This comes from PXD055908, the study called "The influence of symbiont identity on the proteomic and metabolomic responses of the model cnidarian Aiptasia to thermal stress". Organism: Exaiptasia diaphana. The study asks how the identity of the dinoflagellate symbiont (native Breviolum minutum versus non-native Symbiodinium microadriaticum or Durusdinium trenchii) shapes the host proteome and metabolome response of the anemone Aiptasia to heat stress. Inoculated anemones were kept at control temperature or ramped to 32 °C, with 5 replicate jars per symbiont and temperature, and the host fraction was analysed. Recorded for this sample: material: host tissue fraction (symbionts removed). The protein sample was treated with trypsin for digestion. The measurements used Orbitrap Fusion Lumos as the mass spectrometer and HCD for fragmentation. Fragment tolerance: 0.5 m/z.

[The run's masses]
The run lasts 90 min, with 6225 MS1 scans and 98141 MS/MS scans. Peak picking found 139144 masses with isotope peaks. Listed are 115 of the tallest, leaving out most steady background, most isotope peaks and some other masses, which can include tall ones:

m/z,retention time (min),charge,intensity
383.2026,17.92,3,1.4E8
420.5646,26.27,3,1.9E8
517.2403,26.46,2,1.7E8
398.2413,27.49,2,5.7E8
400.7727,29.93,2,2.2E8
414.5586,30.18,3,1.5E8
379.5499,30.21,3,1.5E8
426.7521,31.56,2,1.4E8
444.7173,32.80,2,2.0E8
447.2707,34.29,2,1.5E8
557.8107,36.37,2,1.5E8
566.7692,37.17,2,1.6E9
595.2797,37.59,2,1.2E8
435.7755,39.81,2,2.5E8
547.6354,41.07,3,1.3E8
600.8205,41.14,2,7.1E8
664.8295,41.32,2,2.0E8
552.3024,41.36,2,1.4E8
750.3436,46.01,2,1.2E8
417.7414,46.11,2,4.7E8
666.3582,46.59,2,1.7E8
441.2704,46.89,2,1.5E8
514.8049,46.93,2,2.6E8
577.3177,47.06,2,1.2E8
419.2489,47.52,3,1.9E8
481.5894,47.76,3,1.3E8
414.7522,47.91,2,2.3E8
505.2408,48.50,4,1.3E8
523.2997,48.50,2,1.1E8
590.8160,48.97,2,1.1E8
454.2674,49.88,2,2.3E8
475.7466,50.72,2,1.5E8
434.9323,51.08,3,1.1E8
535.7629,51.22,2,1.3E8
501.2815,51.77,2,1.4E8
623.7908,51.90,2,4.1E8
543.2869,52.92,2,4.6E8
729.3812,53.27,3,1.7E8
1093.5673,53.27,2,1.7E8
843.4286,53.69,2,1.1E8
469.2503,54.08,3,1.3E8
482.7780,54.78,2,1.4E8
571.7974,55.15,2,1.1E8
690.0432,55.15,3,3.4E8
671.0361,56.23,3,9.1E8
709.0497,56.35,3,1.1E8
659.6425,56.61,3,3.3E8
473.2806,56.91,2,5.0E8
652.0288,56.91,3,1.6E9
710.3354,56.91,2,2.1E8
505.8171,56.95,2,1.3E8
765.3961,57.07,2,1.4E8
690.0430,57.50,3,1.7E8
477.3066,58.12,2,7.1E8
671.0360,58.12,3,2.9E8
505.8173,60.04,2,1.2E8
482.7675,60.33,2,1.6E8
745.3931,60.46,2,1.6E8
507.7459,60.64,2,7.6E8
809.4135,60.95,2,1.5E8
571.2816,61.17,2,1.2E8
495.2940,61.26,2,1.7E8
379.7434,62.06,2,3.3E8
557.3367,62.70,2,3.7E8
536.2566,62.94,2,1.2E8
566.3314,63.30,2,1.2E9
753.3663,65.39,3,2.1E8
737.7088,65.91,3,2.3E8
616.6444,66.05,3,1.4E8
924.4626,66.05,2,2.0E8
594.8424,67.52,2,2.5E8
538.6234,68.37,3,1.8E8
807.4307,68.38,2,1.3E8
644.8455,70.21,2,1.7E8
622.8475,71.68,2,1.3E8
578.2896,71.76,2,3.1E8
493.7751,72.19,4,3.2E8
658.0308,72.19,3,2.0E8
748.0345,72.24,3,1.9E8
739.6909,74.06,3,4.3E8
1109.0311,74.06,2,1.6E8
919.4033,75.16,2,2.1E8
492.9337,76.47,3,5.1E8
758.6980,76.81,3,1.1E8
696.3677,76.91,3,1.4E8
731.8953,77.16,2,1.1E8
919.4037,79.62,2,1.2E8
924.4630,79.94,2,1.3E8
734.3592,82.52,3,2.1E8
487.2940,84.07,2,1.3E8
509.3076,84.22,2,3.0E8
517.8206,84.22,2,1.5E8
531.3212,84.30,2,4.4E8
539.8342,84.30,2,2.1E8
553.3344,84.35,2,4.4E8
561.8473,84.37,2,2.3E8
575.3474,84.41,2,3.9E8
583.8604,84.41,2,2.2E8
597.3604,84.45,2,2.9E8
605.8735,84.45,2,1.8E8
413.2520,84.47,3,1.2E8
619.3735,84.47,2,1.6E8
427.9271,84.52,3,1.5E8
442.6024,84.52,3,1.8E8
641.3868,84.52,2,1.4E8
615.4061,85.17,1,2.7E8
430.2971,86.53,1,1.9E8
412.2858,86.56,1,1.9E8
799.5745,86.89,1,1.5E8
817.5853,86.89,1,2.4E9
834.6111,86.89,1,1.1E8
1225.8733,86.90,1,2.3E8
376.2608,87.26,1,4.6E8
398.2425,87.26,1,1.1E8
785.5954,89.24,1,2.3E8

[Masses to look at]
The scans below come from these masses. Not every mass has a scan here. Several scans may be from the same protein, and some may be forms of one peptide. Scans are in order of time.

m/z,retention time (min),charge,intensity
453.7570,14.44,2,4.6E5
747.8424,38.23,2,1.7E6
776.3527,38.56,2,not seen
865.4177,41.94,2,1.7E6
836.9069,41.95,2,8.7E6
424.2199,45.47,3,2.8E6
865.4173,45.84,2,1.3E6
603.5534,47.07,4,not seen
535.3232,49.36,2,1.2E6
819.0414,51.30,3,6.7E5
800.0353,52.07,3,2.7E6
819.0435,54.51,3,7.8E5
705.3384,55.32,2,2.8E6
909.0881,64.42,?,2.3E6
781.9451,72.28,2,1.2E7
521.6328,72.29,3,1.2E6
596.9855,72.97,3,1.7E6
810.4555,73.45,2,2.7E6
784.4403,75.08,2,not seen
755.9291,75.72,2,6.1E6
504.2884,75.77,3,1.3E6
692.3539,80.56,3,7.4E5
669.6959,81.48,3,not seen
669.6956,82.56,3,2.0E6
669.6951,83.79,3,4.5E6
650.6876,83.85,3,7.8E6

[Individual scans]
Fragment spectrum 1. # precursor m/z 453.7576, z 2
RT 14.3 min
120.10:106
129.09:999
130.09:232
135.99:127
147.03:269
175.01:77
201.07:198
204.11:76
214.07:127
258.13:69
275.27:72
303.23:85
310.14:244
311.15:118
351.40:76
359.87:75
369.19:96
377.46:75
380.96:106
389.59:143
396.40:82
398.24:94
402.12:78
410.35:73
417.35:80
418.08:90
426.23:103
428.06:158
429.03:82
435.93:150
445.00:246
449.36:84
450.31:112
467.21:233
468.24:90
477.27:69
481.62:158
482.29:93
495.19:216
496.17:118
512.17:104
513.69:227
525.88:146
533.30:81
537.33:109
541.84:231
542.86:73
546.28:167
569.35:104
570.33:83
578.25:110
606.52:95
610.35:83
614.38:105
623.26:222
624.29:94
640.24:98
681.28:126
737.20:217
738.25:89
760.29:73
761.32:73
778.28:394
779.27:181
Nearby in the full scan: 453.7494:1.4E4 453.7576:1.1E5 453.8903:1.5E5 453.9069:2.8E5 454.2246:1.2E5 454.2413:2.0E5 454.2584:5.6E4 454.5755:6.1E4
Possible identities:
* KPATSFAGK | 99%
Annotated peaks: imm F = 120.10; y1-H2O = 129.09; y1 = 147.03; y2 = 204.11; y3-NH3 = 258.13; y3 = 275.27; b4 = 398.24; parent-H2O²⁺ = 445.00; b5-H2O = 467.21; b5-H2O isotope = 468.24; y6 = 610.35; y7 = 681.28; y8 = 778.28; y8 isotope = 779.27

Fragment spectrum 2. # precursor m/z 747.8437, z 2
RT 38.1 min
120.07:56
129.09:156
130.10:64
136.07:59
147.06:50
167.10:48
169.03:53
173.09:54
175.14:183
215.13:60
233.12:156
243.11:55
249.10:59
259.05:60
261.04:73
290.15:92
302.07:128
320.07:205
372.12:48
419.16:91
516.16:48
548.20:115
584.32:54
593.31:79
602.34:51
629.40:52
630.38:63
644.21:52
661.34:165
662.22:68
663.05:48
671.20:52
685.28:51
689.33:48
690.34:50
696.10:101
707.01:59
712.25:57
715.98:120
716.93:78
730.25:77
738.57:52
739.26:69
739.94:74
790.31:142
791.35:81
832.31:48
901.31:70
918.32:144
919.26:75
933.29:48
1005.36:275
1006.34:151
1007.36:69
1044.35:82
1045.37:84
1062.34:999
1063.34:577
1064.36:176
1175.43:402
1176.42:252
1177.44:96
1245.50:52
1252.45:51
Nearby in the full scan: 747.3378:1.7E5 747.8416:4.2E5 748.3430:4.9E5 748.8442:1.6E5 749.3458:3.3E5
Possible identities:
* ATM[Oxidation]IGSQELEEDR | 99%
Annotated peaks: b2 = 173.09; y1 = 175.14; y2 = 290.15; b3-H2O = 302.07; b3 = 320.07; y3 = 419.16; y4 = 548.20; y5-NH3 = 644.21; y5 = 661.34; y5 isotope = 662.22; y12²⁺ = 712.25; y6 = 790.31; y6 isotope = 791.35; y7-NH3 = 901.31; y7 = 918.32; y7 isotope = 919.26; y8 = 1005.36; y8 isotope = 1006.34; y9-H2O = 1044.35; y9-NH3 = 1045.37; y9 = 1062.34; y9 isotope = 1063.34; y10 = 1175.43; y10 isotope = 1176.42

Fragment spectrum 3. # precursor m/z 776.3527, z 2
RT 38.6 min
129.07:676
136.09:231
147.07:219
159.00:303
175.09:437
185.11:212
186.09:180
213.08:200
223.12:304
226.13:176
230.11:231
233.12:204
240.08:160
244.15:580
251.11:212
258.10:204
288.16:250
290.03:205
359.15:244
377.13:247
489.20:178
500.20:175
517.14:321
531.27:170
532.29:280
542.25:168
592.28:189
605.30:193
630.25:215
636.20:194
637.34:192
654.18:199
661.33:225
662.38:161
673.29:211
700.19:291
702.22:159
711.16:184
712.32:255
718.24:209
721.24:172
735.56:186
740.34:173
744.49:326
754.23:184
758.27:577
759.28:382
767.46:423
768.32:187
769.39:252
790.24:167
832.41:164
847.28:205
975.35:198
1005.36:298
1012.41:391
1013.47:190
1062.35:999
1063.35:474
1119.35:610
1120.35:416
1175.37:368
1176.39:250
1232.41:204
Compared with scan 2, this peptide measures about 57.02 Da heavier. Recurring here: scan 2's y1, y2, y5, y6, y8, y9, y10 and y12²⁺. Moved by the same mass: that scan's b2 to 230.11, b3 to 377.13.
Possible identities:
* [Carbamidomethyl]-ATM[Oxidation]IGSQELEEDR | 85%
Annotated peaks: b1 = 129.07; y1 = 175.09; b2 = 230.11; y2 = 290.03; b3-H2O = 359.15; b3 = 377.13; y5 = 661.33; y12²⁺ = 712.32; parent-H2O²⁺ = 767.46; y6 = 790.24; y8 = 1005.36; y9 = 1062.35; y9 isotope = 1063.35; y10 = 1175.37; y10 isotope = 1176.39

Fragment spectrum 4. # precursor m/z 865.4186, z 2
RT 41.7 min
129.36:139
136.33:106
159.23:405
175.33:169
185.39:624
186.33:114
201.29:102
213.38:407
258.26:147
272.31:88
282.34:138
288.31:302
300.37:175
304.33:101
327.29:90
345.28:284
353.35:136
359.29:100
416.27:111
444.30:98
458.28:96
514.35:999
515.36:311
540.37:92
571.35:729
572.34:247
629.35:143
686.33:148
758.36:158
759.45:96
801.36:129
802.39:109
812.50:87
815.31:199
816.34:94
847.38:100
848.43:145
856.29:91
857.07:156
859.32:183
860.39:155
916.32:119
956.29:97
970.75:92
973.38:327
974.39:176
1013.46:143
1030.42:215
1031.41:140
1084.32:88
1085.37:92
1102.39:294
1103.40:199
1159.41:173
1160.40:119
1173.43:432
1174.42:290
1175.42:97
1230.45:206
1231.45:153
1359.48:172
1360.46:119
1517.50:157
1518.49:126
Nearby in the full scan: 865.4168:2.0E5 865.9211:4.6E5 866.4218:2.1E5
Possible identities:
* IVSAE[Carbamidomethyl]AENTEDPELR | 70%
Annotated peaks: a2 = 185.39; b2 = 213.38; a3 = 272.31; b3-H2O = 282.34; y2 = 288.31; b3 = 300.37; b4-H2O = 353.35; y4 = 514.35; y4 isotope = 515.36; y5 = 629.35; y6 = 758.36; parent-H2O²⁺ = 856.29; y7 = 859.32; y8 = 973.38; y8 isotope = 974.39; b10-NH3 or y9-H2O = 1084.32; y9-NH3 = 1085.37; y9 = 1102.39; y9 isotope = 1103.40; y10 = 1173.43; y10 isotope = 1174.42; y11 = 1359.48; y11 isotope = 1360.46; y13 = 1517.50; y13 isotope = 1518.49

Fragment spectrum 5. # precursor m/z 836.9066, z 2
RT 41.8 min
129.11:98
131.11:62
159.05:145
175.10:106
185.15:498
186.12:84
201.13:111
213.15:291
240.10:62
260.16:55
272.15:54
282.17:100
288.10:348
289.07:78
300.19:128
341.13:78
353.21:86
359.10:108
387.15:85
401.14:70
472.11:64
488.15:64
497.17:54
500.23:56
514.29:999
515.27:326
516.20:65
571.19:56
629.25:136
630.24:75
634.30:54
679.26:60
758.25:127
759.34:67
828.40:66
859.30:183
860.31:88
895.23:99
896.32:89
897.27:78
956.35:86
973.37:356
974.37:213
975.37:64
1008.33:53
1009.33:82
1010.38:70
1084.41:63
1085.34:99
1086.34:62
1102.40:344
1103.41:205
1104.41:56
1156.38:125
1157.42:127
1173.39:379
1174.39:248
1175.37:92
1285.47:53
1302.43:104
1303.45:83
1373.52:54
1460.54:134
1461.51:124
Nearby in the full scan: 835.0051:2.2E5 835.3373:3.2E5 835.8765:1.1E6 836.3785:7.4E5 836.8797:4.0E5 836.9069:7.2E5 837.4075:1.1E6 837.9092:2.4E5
Possible identities:
* IVSAEAENTEDPELR | 99%
Annotated peaks: y1 = 175.10; a2 = 185.15; b2 = 213.15; a3 = 272.15; b3-H2O = 282.17; y2 = 288.10; b3 = 300.19; b4-H2O = 353.21; a5 = 472.11; y4-NH3 = 497.17; b5 = 500.23; y4 = 514.29; y4 isotope = 515.27; b6 = 571.19; y5 = 629.25; y6 = 758.25; y6 isotope = 759.34; y7 = 859.30; y7 isotope = 860.31; y8-NH3 = 956.35; y8 = 973.37; y8 isotope = 974.37; y9-H2O = 1084.41; y9-NH3 = 1085.34; y9-NH3 isotope = 1086.34; y9 = 1102.40; y9 isotope = 1103.41; y10-NH3 = 1156.38; y10 = 1173.39; y10 isotope = 1174.39; y11-NH3 = 1285.47; y11 = 1302.43; y11 isotope = 1303.45; y12 = 1373.52; y13 = 1460.54; y13 isotope = 1461.51

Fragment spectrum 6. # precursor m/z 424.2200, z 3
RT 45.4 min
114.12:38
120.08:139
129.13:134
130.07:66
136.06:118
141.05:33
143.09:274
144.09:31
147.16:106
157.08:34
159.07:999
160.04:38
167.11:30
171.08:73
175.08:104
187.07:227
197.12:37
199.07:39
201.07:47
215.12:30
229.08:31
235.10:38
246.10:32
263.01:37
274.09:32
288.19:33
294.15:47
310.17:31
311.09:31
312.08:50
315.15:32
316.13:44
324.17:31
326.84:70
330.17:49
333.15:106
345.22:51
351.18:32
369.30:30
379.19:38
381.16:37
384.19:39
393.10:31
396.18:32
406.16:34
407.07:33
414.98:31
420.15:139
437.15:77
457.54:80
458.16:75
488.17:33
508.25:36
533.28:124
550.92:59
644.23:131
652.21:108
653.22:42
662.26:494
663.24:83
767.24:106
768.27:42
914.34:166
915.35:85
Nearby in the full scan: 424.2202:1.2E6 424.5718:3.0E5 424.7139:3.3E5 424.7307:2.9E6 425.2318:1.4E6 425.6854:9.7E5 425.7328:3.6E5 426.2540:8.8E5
Possible identities:
* AVSVFDSKFDR | 99%
Annotated peaks: imm F = 120.08; a2 = 143.09; y1-H2O = 157.08; b2 = 171.08; y1 = 175.08; b6²⁺ = 310.17; y6²⁺ = 384.19; y3-NH3 = 420.15; y3 = 437.15; y5 = 652.21; y5 isotope = 653.22; y6 = 767.24; y6 isotope = 768.27; y7 = 914.34; y7 isotope = 915.35

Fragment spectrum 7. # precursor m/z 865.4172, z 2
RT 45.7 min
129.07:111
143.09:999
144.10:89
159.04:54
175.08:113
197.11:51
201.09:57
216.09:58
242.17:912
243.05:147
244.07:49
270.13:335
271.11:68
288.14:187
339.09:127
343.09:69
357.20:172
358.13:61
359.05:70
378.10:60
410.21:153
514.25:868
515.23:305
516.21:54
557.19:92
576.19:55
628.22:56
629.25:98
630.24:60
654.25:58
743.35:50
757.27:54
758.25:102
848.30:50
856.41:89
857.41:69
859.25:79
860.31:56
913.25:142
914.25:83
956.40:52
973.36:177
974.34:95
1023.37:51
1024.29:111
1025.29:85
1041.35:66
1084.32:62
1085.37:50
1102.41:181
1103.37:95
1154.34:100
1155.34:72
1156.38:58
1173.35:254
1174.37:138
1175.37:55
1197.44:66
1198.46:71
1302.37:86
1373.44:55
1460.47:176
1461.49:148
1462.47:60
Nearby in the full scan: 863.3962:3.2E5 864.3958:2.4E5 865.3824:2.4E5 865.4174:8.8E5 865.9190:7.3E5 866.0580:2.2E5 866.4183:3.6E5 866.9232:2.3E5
Compared with scan 5, the neutral mass is about 57.02 Da heavier. The peaks in common include scan 5's y6, y7, y8, y9, y10, y11, y12 and y13. Shifted by that mass: scan 5's b2 to 270.13, b3 to 357.20, b5 to 557.19, b6 to 628.22.
Possible identities:
* [Carbamidomethyl]-IVSAEAENTEDPELR | 65%
Annotated peaks: a1 = 143.09; y1 = 175.08; a2 = 242.17; b2 = 270.13; y2 = 288.14; b3-H2O = 339.09; b3 = 357.20; b3 isotope = 358.13; b4-H2O = 410.21; y4 = 514.25; y4 isotope = 515.23; b5 = 557.19; b6 = 628.22; y5 = 629.25; b7 = 757.27; y6 = 758.25; parent-H2O²⁺ = 856.41; y7 = 859.25; y7 isotope = 860.31; y8-NH3 = 956.40; y8 = 973.36; y8 isotope = 974.34; y9 = 1102.41; y9 isotope = 1103.37; y10 = 1173.35; y10 isotope = 1174.37; b11-H2O = 1198.46; y11 = 1302.37; y12 = 1373.44; y13 = 1460.47; y13 isotope = 1461.49

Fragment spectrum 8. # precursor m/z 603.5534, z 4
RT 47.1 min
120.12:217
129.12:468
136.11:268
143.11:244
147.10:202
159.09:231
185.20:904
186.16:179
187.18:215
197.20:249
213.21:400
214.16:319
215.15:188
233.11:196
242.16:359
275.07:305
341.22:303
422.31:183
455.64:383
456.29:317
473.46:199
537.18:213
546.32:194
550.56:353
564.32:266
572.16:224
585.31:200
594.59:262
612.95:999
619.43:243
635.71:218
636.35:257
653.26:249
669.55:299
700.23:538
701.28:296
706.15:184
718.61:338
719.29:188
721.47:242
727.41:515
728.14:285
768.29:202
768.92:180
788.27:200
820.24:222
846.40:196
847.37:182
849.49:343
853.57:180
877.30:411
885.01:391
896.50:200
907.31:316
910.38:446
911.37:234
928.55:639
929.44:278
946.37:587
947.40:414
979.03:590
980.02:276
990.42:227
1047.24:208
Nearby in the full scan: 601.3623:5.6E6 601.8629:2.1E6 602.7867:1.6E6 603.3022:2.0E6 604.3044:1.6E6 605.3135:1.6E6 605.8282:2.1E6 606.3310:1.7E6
Possible identities:
* VLQLTSAEENKGDDPLYDM[Oxidation]KK isolated at M+1 | 99%
Annotated peaks: y1-H2O = 129.12; imm Y = 136.11; y1 = 147.10; a2 = 185.20; b2 = 213.21; y2 = 275.07; b3 = 341.22; y3 = 422.31; y7²⁺ = 455.64; y4 = 537.18; y16³⁺ = 619.43; b12²⁺ = 635.71; y5 = 700.23; y5 isotope = 701.28; y14²⁺ = 849.49; y15²⁺ = 885.01; y7 = 910.38; y7 isotope = 911.37; y16²⁺ = 928.55; y17²⁺ = 979.03

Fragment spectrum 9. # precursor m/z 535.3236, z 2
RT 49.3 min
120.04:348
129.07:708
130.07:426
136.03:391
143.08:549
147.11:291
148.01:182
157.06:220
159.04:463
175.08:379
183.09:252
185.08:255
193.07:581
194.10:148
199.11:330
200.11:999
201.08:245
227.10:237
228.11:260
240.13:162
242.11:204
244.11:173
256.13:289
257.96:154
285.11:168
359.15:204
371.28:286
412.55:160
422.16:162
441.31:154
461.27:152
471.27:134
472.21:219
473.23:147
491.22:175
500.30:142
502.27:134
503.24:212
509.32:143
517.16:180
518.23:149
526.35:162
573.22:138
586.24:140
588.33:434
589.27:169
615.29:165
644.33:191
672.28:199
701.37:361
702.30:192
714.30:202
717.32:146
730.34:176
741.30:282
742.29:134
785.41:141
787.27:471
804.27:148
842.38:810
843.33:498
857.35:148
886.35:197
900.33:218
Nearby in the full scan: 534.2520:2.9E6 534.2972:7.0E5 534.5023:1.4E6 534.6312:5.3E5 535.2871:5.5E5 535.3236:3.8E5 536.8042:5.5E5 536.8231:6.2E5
Possible identities:
* [Carbamidomethyl]-AVGAAVANLVK | 55%
Annotated peaks: b1 = 129.07; y1 = 147.11; a2 = 200.11; b2 = 228.11; b3 = 285.11; y3 = 359.15; y10²⁺ = 471.27; y7 = 714.30; y8 = 785.41; y9 = 842.38; y9 isotope = 843.33

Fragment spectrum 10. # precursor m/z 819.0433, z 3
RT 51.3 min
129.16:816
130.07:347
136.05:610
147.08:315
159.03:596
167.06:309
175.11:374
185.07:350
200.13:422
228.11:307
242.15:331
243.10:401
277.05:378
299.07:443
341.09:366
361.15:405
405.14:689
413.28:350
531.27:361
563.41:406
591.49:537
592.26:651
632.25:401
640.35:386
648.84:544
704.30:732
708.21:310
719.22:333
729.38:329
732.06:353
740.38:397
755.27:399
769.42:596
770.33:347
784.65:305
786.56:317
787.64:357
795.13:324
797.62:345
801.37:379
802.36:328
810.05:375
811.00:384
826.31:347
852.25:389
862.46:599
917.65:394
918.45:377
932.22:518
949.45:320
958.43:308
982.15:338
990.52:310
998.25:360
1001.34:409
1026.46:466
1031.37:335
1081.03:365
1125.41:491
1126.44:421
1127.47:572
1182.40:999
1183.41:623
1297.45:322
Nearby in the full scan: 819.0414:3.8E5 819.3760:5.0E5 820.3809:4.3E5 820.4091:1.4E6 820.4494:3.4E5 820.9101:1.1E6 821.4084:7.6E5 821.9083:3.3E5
Possible identities:
* M[Oxidation]EQAQQWLQNPSGDH[Carbamidomethyl]TGIGER | 85%
Annotated peaks: imm W = 159.03; y1 = 175.11; b2 = 277.05; y3 = 361.15; b3 = 405.14; y5 = 531.27; y11²⁺ = 592.26; y6 = 632.25; y12²⁺ = 648.84; b12²⁺ = 729.38; y14²⁺ = 769.42; y7 = 826.31; y15²⁺ = 862.46; y17²⁺ = 990.52; y9 = 998.25; y18²⁺ = 1026.46; b8 = 1031.37; y11 = 1182.40; y11 isotope = 1183.41

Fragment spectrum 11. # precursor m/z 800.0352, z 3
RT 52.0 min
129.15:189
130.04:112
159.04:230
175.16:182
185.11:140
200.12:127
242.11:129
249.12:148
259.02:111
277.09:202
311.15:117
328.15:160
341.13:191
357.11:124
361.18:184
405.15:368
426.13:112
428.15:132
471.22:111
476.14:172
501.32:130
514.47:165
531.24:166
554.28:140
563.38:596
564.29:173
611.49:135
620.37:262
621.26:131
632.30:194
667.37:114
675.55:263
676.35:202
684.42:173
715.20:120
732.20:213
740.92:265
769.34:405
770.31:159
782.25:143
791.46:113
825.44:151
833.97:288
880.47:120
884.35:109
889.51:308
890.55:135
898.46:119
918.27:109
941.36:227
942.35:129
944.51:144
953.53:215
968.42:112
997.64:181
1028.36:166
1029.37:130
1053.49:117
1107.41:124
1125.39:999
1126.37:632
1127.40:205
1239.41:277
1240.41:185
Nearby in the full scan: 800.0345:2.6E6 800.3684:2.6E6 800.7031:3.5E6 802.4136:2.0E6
Relative to scan 10, this peptide measures about 57.02 Da lighter. Recurring here: scan 10's b2, b3, y1, y3, y5 and y6. Shifted by that mass, divided by the ion's charge: scan 10's y7 to 769.34, y9 to 941.36, y11 to 1125.39, y11²⁺ to 563.38, y12²⁺ to 620.37.
Possible identities:
* M[Oxidation]EQAQQWLQNPSGDHTGIGER | 99%
Annotated peaks: imm W = 159.04; y1 = 175.16; a2 = 249.12; b2-H2O = 259.02; b2 = 277.09; y3 = 361.18; b3 = 405.15; y9²⁺ = 471.22; b4 = 476.14; y5 = 531.24; y11²⁺ = 563.38; y12²⁺ = 620.37; y6 = 632.30; y13²⁺ = 684.42; b6-NH3 = 715.20; b6 = 732.20; y14²⁺ = 740.92; y7 = 769.34; y7 isotope = 770.31; y15²⁺ = 833.97; y8 = 884.35; b7 = 918.27; y9 = 941.36; y9 isotope = 942.35; y18²⁺ = 997.64; y10 = 1028.36; y10 isotope = 1029.37; y11 = 1125.39; y11 isotope = 1126.37; y12 = 1239.41; y12 isotope = 1240.41

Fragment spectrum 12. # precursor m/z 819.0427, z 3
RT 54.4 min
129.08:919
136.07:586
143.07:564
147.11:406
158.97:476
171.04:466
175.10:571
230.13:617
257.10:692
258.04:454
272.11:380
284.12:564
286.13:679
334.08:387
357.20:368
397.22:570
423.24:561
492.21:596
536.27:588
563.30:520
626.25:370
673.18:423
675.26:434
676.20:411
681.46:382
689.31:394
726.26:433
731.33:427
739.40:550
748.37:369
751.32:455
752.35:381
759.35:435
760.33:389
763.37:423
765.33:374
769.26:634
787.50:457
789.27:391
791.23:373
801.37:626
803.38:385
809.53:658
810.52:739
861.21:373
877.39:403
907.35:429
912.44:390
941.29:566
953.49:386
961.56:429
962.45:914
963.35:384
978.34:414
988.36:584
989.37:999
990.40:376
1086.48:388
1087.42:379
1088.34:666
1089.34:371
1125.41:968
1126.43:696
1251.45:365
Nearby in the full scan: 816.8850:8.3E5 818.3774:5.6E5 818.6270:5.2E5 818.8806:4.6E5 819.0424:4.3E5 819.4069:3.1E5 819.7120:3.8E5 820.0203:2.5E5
Possible identities:
* [Carbamidomethyl]-M[Oxidation]EQAQQWLQNPSGDHTGIGER | 35%
* M[Oxidation]E[Carbamidomethyl]QAQQWLQNPSGDHTGIGER | 10%
The site of the modification is ambiguous.
Annotated peaks (best match): imm W = 158.97; y1 = 175.10; b2 = 334.08; y11²⁺ = 563.30; y7 = 769.26; b6 = 789.27; b15²⁺ = 912.44; y9 = 941.29; b8 = 1088.34; b8 isotope = 1089.34; y11 = 1125.41; y11 isotope = 1126.43

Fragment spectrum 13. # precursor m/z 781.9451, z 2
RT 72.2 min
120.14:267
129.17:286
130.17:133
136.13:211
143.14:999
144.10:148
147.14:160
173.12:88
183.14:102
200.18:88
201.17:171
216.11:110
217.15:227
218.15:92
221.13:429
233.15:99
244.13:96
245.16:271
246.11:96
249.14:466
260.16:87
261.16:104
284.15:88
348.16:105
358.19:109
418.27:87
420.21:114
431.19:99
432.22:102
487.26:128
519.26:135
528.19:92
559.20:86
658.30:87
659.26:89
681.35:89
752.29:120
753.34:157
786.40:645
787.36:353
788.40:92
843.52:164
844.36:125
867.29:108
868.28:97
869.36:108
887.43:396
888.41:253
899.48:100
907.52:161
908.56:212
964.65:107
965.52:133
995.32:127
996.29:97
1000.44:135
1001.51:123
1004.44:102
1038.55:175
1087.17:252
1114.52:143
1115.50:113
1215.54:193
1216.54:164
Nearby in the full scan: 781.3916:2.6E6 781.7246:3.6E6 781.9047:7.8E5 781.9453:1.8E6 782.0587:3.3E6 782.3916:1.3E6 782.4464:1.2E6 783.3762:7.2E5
Possible identities:
* TFVTNLTPGITSLAK | 99%
Annotated peaks: imm F = 120.14; y1 = 147.14; a2 = 221.13; b2 = 249.14; b3 = 348.16; y4 = 418.27; b4-H2O = 431.19; y5 = 519.26; b6-H2O = 658.30; b6-NH3 = 659.26; y8 = 786.40; y8 isotope = 787.36; y9 = 887.43; y9 isotope = 888.41; y10 = 1000.44; y11 = 1114.52; y11 isotope = 1115.50; y12 or b12-NH3 = 1215.54

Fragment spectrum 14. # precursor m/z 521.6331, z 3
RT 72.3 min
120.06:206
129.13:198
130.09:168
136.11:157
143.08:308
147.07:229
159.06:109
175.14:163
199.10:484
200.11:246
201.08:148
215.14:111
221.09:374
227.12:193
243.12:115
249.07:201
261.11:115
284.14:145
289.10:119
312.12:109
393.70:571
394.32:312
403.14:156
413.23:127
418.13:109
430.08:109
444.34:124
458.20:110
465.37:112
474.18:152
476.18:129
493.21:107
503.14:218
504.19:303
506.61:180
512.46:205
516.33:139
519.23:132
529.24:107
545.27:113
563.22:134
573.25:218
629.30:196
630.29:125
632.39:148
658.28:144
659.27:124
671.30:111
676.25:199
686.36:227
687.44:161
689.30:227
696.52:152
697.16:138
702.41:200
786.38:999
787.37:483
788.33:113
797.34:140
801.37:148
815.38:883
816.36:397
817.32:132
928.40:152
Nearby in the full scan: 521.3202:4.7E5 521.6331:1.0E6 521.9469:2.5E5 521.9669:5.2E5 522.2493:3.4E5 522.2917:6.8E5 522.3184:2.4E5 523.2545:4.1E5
Same neutral mass as scan 13, in a different charge state and at about the same time. The peaks in common include scan 13's b2, y1, y4, y5 and y8.
Possible identities:
* TFVTNLTPGITSLAK | 99%
Annotated peaks: imm F = 120.06; y1 = 147.07; a2 = 221.09; b2 = 249.07; y8²⁺ = 393.70; y4 = 418.13; y9²⁺ = 444.34; y5 = 519.23; b5 = 563.22; b11²⁺ = 573.25; y6 = 632.39; b6-H2O or y13²⁺ = 658.28; b6 = 676.25; y7 = 689.30; y8 = 786.38; y8 isotope = 787.37

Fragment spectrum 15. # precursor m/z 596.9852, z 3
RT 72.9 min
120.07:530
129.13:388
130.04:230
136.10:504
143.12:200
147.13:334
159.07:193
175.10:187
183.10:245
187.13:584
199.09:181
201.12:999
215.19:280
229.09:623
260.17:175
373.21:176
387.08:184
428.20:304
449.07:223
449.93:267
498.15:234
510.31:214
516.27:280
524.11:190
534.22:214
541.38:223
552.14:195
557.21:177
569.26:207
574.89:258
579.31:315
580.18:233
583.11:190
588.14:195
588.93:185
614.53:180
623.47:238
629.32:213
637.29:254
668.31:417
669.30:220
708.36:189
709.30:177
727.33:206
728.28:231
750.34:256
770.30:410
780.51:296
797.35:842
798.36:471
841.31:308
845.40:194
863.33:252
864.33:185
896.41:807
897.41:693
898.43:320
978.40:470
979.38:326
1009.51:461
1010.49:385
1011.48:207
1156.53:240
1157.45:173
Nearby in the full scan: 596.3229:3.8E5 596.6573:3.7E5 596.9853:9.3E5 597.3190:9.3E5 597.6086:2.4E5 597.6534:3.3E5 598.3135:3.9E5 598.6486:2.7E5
Possible identities:
* VEESSTFLVEASHILK | 99%
Annotated peaks: imm F = 120.07; y1 = 147.13; y3²⁺ = 187.13; a2 = 201.12; b2 = 229.09; y2 = 260.17; y3 = 373.21; y12³⁺ or y8²⁺ = 449.07; y4 = 510.31; b10-H2O²⁺ = 552.14; y10²⁺ or y5-H2O = 579.31; y11²⁺ = 629.32; y6 = 668.31; y6 isotope = 669.30; y7 = 797.35; y7 isotope = 798.36; y15²⁺ = 845.40; y8 = 896.41; y9 = 1009.51; y10 = 1156.53; y10 isotope = 1157.45

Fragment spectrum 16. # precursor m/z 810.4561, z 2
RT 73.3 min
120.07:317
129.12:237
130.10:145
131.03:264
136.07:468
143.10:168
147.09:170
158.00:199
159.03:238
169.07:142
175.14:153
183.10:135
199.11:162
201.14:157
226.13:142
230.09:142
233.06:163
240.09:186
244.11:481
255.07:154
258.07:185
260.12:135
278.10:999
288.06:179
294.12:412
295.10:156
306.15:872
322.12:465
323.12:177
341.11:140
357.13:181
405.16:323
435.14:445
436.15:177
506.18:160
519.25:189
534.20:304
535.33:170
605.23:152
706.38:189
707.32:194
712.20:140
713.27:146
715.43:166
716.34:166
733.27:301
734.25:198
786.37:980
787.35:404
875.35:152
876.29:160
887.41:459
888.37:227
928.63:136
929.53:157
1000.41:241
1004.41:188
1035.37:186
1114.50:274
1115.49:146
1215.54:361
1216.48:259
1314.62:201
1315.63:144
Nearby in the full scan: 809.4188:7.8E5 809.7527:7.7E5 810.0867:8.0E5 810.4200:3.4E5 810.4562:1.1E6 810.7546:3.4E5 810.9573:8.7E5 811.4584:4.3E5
Relative to scan 14, this peptide measures about 57.02 Da heavier. The peaks in common include scan 14's y1, y5 and y8. Shifted by that mass: scan 14's b2 to 306.15, b6 to 733.27.
Possible identities:
* [Carbamidomethyl]-TFVTNLTPGITSLAK | 80%
Annotated peaks: imm F = 120.07; a1 = 131.03; y1 = 147.09; b1 = 159.03; a2 = 278.10; b2-H2O = 288.06; b2 = 306.15; b3 = 405.16; b4 = 506.18; y5 = 519.25; b6 = 733.27; y8 = 786.37; y8 isotope = 787.35; y9 = 887.41; y9 isotope = 888.37; y10 = 1000.41; y11 = 1114.50; y11 isotope = 1115.49; y12 = 1215.54; y12 isotope = 1216.48; y13 = 1314.62; y13 isotope = 1315.63

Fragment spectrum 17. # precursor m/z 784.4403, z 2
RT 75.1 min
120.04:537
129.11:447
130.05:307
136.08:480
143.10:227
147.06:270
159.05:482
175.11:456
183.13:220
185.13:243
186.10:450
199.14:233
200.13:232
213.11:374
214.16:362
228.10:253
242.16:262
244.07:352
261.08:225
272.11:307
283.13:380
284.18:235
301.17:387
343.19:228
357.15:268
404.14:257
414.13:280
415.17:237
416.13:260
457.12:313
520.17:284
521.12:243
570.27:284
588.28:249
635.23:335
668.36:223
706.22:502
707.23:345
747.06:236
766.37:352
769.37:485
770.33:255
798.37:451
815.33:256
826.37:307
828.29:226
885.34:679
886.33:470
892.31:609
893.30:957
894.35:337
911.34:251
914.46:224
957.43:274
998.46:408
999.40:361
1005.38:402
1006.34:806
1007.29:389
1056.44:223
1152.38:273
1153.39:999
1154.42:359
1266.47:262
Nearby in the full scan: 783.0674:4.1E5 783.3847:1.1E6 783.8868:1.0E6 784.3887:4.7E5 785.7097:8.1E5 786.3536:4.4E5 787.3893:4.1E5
Possible identities:
* NVQDLISPLAIE[Carbamidomethyl]AK | 40%
Annotated peaks: y1 = 147.06; a2 = 186.10; y3 = 404.14; b4 = 457.12; b5 = 570.27; y5 = 588.28; y7 = 798.37; y8 = 885.34; y8 isotope = 886.33; y9 = 998.46

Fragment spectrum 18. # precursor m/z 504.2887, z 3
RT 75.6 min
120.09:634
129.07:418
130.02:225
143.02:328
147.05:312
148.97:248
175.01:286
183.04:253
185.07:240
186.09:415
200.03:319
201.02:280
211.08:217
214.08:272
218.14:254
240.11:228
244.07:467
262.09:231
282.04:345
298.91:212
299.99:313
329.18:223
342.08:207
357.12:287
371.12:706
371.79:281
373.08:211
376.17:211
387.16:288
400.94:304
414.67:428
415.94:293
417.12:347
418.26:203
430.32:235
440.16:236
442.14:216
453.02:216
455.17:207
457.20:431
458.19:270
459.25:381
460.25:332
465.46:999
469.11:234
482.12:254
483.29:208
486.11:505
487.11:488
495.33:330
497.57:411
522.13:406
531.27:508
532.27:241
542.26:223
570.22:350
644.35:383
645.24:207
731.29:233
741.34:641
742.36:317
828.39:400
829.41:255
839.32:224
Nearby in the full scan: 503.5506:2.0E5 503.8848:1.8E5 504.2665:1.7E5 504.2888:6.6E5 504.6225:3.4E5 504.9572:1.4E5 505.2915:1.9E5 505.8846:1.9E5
Possible identities:
* NVQDLISPLAIEAK | 99%
Annotated peaks: y1-H2O = 129.07; y1 = 147.05; a2 = 186.09; b2 = 214.08; y2 = 218.14; y3-H2O = 329.18; b3 = 342.08; y7²⁺ = 371.12; y8²⁺ = 414.67; b4-NH3 = 440.16; b4 = 457.20; y4 = 460.25; y5 = 531.27; y5 isotope = 532.27; a5 = 542.26; b5 = 570.22; y6 = 644.35; y6 isotope = 645.24; y7 = 741.34; y7 isotope = 742.36; y8 = 828.39; y8 isotope = 829.41

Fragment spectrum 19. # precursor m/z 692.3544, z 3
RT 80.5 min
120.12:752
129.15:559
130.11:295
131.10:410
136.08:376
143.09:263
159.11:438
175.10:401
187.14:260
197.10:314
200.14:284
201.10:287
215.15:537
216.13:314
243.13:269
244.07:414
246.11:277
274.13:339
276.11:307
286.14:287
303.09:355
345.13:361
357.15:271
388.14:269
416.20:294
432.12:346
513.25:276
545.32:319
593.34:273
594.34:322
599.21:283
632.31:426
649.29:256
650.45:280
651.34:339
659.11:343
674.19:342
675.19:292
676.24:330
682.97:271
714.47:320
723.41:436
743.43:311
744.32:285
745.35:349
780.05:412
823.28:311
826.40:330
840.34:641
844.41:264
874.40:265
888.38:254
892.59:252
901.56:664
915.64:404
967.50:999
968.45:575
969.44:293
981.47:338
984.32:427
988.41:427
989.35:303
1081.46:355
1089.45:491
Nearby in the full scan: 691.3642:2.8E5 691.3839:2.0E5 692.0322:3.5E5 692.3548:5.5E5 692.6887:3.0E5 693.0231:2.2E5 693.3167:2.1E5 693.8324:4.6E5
Possible identities:
* LC[Carbamidomethyl]NELENLTNELSELKR | 99%
Annotated peaks: y1 = 175.10; a2 = 246.11; b2 = 274.13; y2-NH3 = 286.14; y2 = 303.09; b3 = 388.14; y3 = 416.20; y4 or y9²⁺ = 545.32; y5 = 632.31; y11²⁺ = 659.11; y12²⁺ = 723.41; y6 = 745.35; y13²⁺ = 780.05; y14²⁺ = 844.41; y7 = 874.40; y15-H2O²⁺ = 892.59; y15²⁺ = 901.56; y16²⁺ = 981.47; y8 = 988.41; y8 isotope = 989.35; y9 = 1089.45

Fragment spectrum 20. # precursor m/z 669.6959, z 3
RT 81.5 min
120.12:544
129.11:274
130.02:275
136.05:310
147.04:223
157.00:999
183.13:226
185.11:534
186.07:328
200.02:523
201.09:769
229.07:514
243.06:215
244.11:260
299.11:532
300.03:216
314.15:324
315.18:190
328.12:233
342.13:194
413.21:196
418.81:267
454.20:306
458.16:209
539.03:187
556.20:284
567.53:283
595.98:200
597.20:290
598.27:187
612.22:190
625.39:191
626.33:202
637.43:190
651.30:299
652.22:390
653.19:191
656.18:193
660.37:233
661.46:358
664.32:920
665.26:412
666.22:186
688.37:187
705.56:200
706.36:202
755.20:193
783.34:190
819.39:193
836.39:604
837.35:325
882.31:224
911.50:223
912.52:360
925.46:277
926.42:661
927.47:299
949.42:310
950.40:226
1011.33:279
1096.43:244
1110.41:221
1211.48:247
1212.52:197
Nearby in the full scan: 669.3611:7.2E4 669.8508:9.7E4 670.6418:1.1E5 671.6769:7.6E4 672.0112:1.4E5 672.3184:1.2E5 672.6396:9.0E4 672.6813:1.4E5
Possible identities:
* AIANQVAQDFLD[Carbamidomethyl]PLGHLK | 75%
Annotated peaks: imm F = 120.12; y1-NH3 = 130.02; y1 = 147.04; a2 = 157.00; b2 = 185.11; y2-NH3 = 243.06; a4 = 342.13; y7²⁺ = 418.81; y4 = 454.20; y5 = 567.53; b6 = 597.20; b7-NH3 = 651.30; y6 = 664.32; y6 isotope = 665.26; y12²⁺ = 706.36; y13²⁺ = 755.20; y14²⁺ or y7-NH3 = 819.39; y7 = 836.39; y7 isotope = 837.35; b9 = 911.50; y8 = 949.42; y8 isotope = 950.40; y9 = 1096.43; y10 = 1211.48; y10 isotope = 1212.52

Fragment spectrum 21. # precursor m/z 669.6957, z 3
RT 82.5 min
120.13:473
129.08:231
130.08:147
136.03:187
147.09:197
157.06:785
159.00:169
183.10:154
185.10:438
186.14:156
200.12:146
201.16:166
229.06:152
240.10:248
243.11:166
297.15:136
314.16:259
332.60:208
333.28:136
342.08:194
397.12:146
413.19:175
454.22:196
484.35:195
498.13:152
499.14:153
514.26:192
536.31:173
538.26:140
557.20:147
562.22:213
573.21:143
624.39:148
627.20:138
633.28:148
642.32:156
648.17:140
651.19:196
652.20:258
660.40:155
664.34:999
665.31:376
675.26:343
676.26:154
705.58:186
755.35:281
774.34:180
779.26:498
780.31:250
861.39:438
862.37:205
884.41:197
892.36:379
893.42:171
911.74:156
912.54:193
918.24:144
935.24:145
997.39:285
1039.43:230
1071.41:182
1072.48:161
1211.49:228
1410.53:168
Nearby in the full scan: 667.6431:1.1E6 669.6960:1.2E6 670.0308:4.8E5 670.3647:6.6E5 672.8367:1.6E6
Possible identities:
* AIANQVAQD[Carbamidomethyl]FLDPLGHLK | 75%
Annotated peaks: imm F = 120.13; y1 = 147.09; a2 = 157.06; b2 = 185.10; y2-NH3 = 243.11; y6²⁺ = 332.60; a4 = 342.08; y3 = 397.12; y4 = 454.22; b5 = 498.13; b7-NH3 = 651.19; y6 = 664.34; y6 isotope = 665.31; y13²⁺ = 755.35; y7 = 779.26; y7 isotope = 780.31; y8 = 892.36; y8 isotope = 893.42; y16²⁺ = 911.74; y9 = 1039.43; y10 = 1211.49; y12 = 1410.53

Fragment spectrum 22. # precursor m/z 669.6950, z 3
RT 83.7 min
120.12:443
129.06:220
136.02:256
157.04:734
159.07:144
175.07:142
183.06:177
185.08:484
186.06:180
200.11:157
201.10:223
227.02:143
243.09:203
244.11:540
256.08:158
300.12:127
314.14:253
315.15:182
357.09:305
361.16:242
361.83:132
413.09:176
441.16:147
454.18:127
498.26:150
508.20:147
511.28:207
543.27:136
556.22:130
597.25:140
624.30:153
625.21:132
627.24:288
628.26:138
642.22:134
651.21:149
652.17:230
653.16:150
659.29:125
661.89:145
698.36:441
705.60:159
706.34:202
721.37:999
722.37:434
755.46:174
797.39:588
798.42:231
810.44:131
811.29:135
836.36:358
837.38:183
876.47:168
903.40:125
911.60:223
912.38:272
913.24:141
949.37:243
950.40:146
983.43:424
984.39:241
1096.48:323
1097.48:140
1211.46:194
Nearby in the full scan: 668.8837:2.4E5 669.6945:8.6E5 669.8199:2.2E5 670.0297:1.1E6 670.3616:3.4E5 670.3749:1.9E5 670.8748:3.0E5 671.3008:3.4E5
Possible identities:
* AIANQVAQDFLDPLGH[Carbamidomethyl]LK | 70%
Annotated peaks: imm F = 120.12; y1-H2O = 129.06; a2 = 157.04; b2 = 185.08; y2-NH3 = 243.09; b3 = 256.08; y6²⁺ = 361.16; y3 = 454.18; b5 = 498.26; y4 = 511.28; b6 = 597.25; y5 = 624.30; y12²⁺ = 706.34; y6 = 721.37; y6 isotope = 722.37; y13²⁺ = 755.46; y7 = 836.36; y7 isotope = 837.38; y15²⁺ = 876.47; y16²⁺ = 912.38; y8 = 949.37; y8 isotope = 950.40; y9 = 1096.48; y9 isotope = 1097.48; y10 = 1211.46

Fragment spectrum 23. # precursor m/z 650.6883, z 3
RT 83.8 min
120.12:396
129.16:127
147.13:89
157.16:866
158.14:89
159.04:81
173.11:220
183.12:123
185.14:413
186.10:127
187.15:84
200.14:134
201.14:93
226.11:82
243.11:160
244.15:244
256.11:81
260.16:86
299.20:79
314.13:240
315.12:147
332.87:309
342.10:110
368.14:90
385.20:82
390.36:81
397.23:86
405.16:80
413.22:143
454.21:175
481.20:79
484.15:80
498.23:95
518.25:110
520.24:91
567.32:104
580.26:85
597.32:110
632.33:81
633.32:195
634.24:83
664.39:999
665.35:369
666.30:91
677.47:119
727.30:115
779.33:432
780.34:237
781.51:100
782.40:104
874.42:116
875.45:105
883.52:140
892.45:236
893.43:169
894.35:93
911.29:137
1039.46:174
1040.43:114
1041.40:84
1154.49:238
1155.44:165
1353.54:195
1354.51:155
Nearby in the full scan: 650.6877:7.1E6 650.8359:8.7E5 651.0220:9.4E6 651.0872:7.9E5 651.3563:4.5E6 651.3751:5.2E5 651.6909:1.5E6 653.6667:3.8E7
Possible identities:
* AIANQVAQDFLDPLGHLK | 99%
Annotated peaks: imm F = 120.12; y1 = 147.13; a2 = 157.16; b2 = 185.14; y2-NH3 = 243.11; b3 = 256.11; y2 = 260.16; b6²⁺ = 299.20; y6²⁺ = 332.87; a4 = 342.10; y7²⁺ = 390.36; y3 = 397.23; y4 = 454.21; b5-NH3 = 481.20; b5 = 498.23; y9²⁺ = 520.24; y5 = 567.32; b6-NH3 = 580.26; b6 = 597.32; y6 = 664.39; y6 isotope = 665.35; y12²⁺ = 677.47; y13²⁺ = 727.30; y7 = 779.33; y7 isotope = 780.34; y8-H2O or y16-H2O²⁺ = 874.42; y16²⁺ = 883.52; y8 = 892.45; y8 isotope = 893.43; b9 = 911.29; y9 = 1039.46; y10 = 1154.49; y10 isotope = 1155.44; y12 = 1353.54; y12 isotope = 1354.51

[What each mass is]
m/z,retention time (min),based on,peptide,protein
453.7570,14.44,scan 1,KPATSFAGK,Vinculin (A0A913WQC0)
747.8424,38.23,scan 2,ATM[Oxidation]IGSQELEEDR,Vinculin (A0A913WQC0)
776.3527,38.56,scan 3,[Carbamidomethyl]-ATM[Oxidation]IGSQELEEDR,Vinculin (A0A913WQC0)
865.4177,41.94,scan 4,IVSAE[Carbamidomethyl]AENTEDPELR (uncertain),"Vinculin (A0A913WQC0), if the peptide is right"
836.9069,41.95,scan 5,IVSAEAENTEDPELR,Vinculin (A0A913WQC0)
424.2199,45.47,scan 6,AVSVFDSKFDR,Vinculin (A0A913WQC0)
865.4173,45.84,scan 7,[Carbamidomethyl]-IVSAEAENTEDPELR (uncertain),"Vinculin (A0A913WQC0), if the peptide is right"
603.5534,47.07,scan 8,VLQLTSAEENKGDDPLYDM[Oxidation]KK isolated at M+1,Vinculin (A0A913WQC0)
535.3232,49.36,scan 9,[Carbamidomethyl]-AVGAAVANLVK (uncertain),"Vinculin (A0A913WQC0), if the peptide is right"
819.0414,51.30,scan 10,M[Oxidation]EQAQQWLQNPSGDH[Carbamidomethyl]TGIGER,Vinculin (A0A913WQC0)
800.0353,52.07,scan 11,M[Oxidation]EQAQQWLQNPSGDHTGIGER,Vinculin (A0A913WQC0)
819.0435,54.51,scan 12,[Carbamidomethyl]-M[Oxidation]EQAQQWLQNPSGDHTGIGER (only a guess),"Vinculin (A0A913WQC0), if the peptide is right"
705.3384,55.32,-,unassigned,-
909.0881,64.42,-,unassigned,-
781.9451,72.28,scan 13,TFVTNLTPGITSLAK,Vinculin (A0A913WQC0)
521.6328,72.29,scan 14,TFVTNLTPGITSLAK,Vinculin (A0A913WQC0)
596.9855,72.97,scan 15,VEESSTFLVEASHILK,Vinculin (A0A913WQC0)
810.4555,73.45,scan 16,[Carbamidomethyl]-TFVTNLTPGITSLAK (uncertain),"Vinculin (A0A913WQC0), if the peptide is right"
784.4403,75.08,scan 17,NVQDLISPLAIE[Carbamidomethyl]AK (only a guess),"Vinculin (A0A913WQC0), if the peptide is right"
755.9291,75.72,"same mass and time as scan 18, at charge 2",NVQDLISPLAIEAK,Vinculin (A0A913WQC0)
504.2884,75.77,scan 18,NVQDLISPLAIEAK,Vinculin (A0A913WQC0)
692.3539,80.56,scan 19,LC[Carbamidomethyl]NELENLTNELSELKR,Vinculin (A0A913WQC0)
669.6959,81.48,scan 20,AIANQVAQDFLD[Carbamidomethyl]PLGHLK (uncertain),"Vinculin (A0A913WQC0), if the peptide is right"
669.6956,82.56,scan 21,AIANQVAQD[Carbamidomethyl]FLDPLGHLK (uncertain),"Vinculin (A0A913WQC0), if the peptide is right"
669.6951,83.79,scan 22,AIANQVAQDFLDPLGH[Carbamidomethyl]LK (uncertain),"Vinculin (A0A913WQC0), if the peptide is right"
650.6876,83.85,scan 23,AIANQVAQDFLDPLGHLK,Vinculin (A0A913WQC0)

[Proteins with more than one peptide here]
- Scans 1, 2, 3, 5, 6, 8, 10, 11, 13, 14, 15, 18, 19 and 23: 11 peptides of Vinculin (A0A913WQC0). These scans cover residues 80-95, 158-172, 244-275, 377-406, 433-449, 479-496, 557-571, 580-593 and 811-823 of its 868 residues. Scans 4, 7, 9, 12, 16, 17, 20, 21 and 22 may belong here too.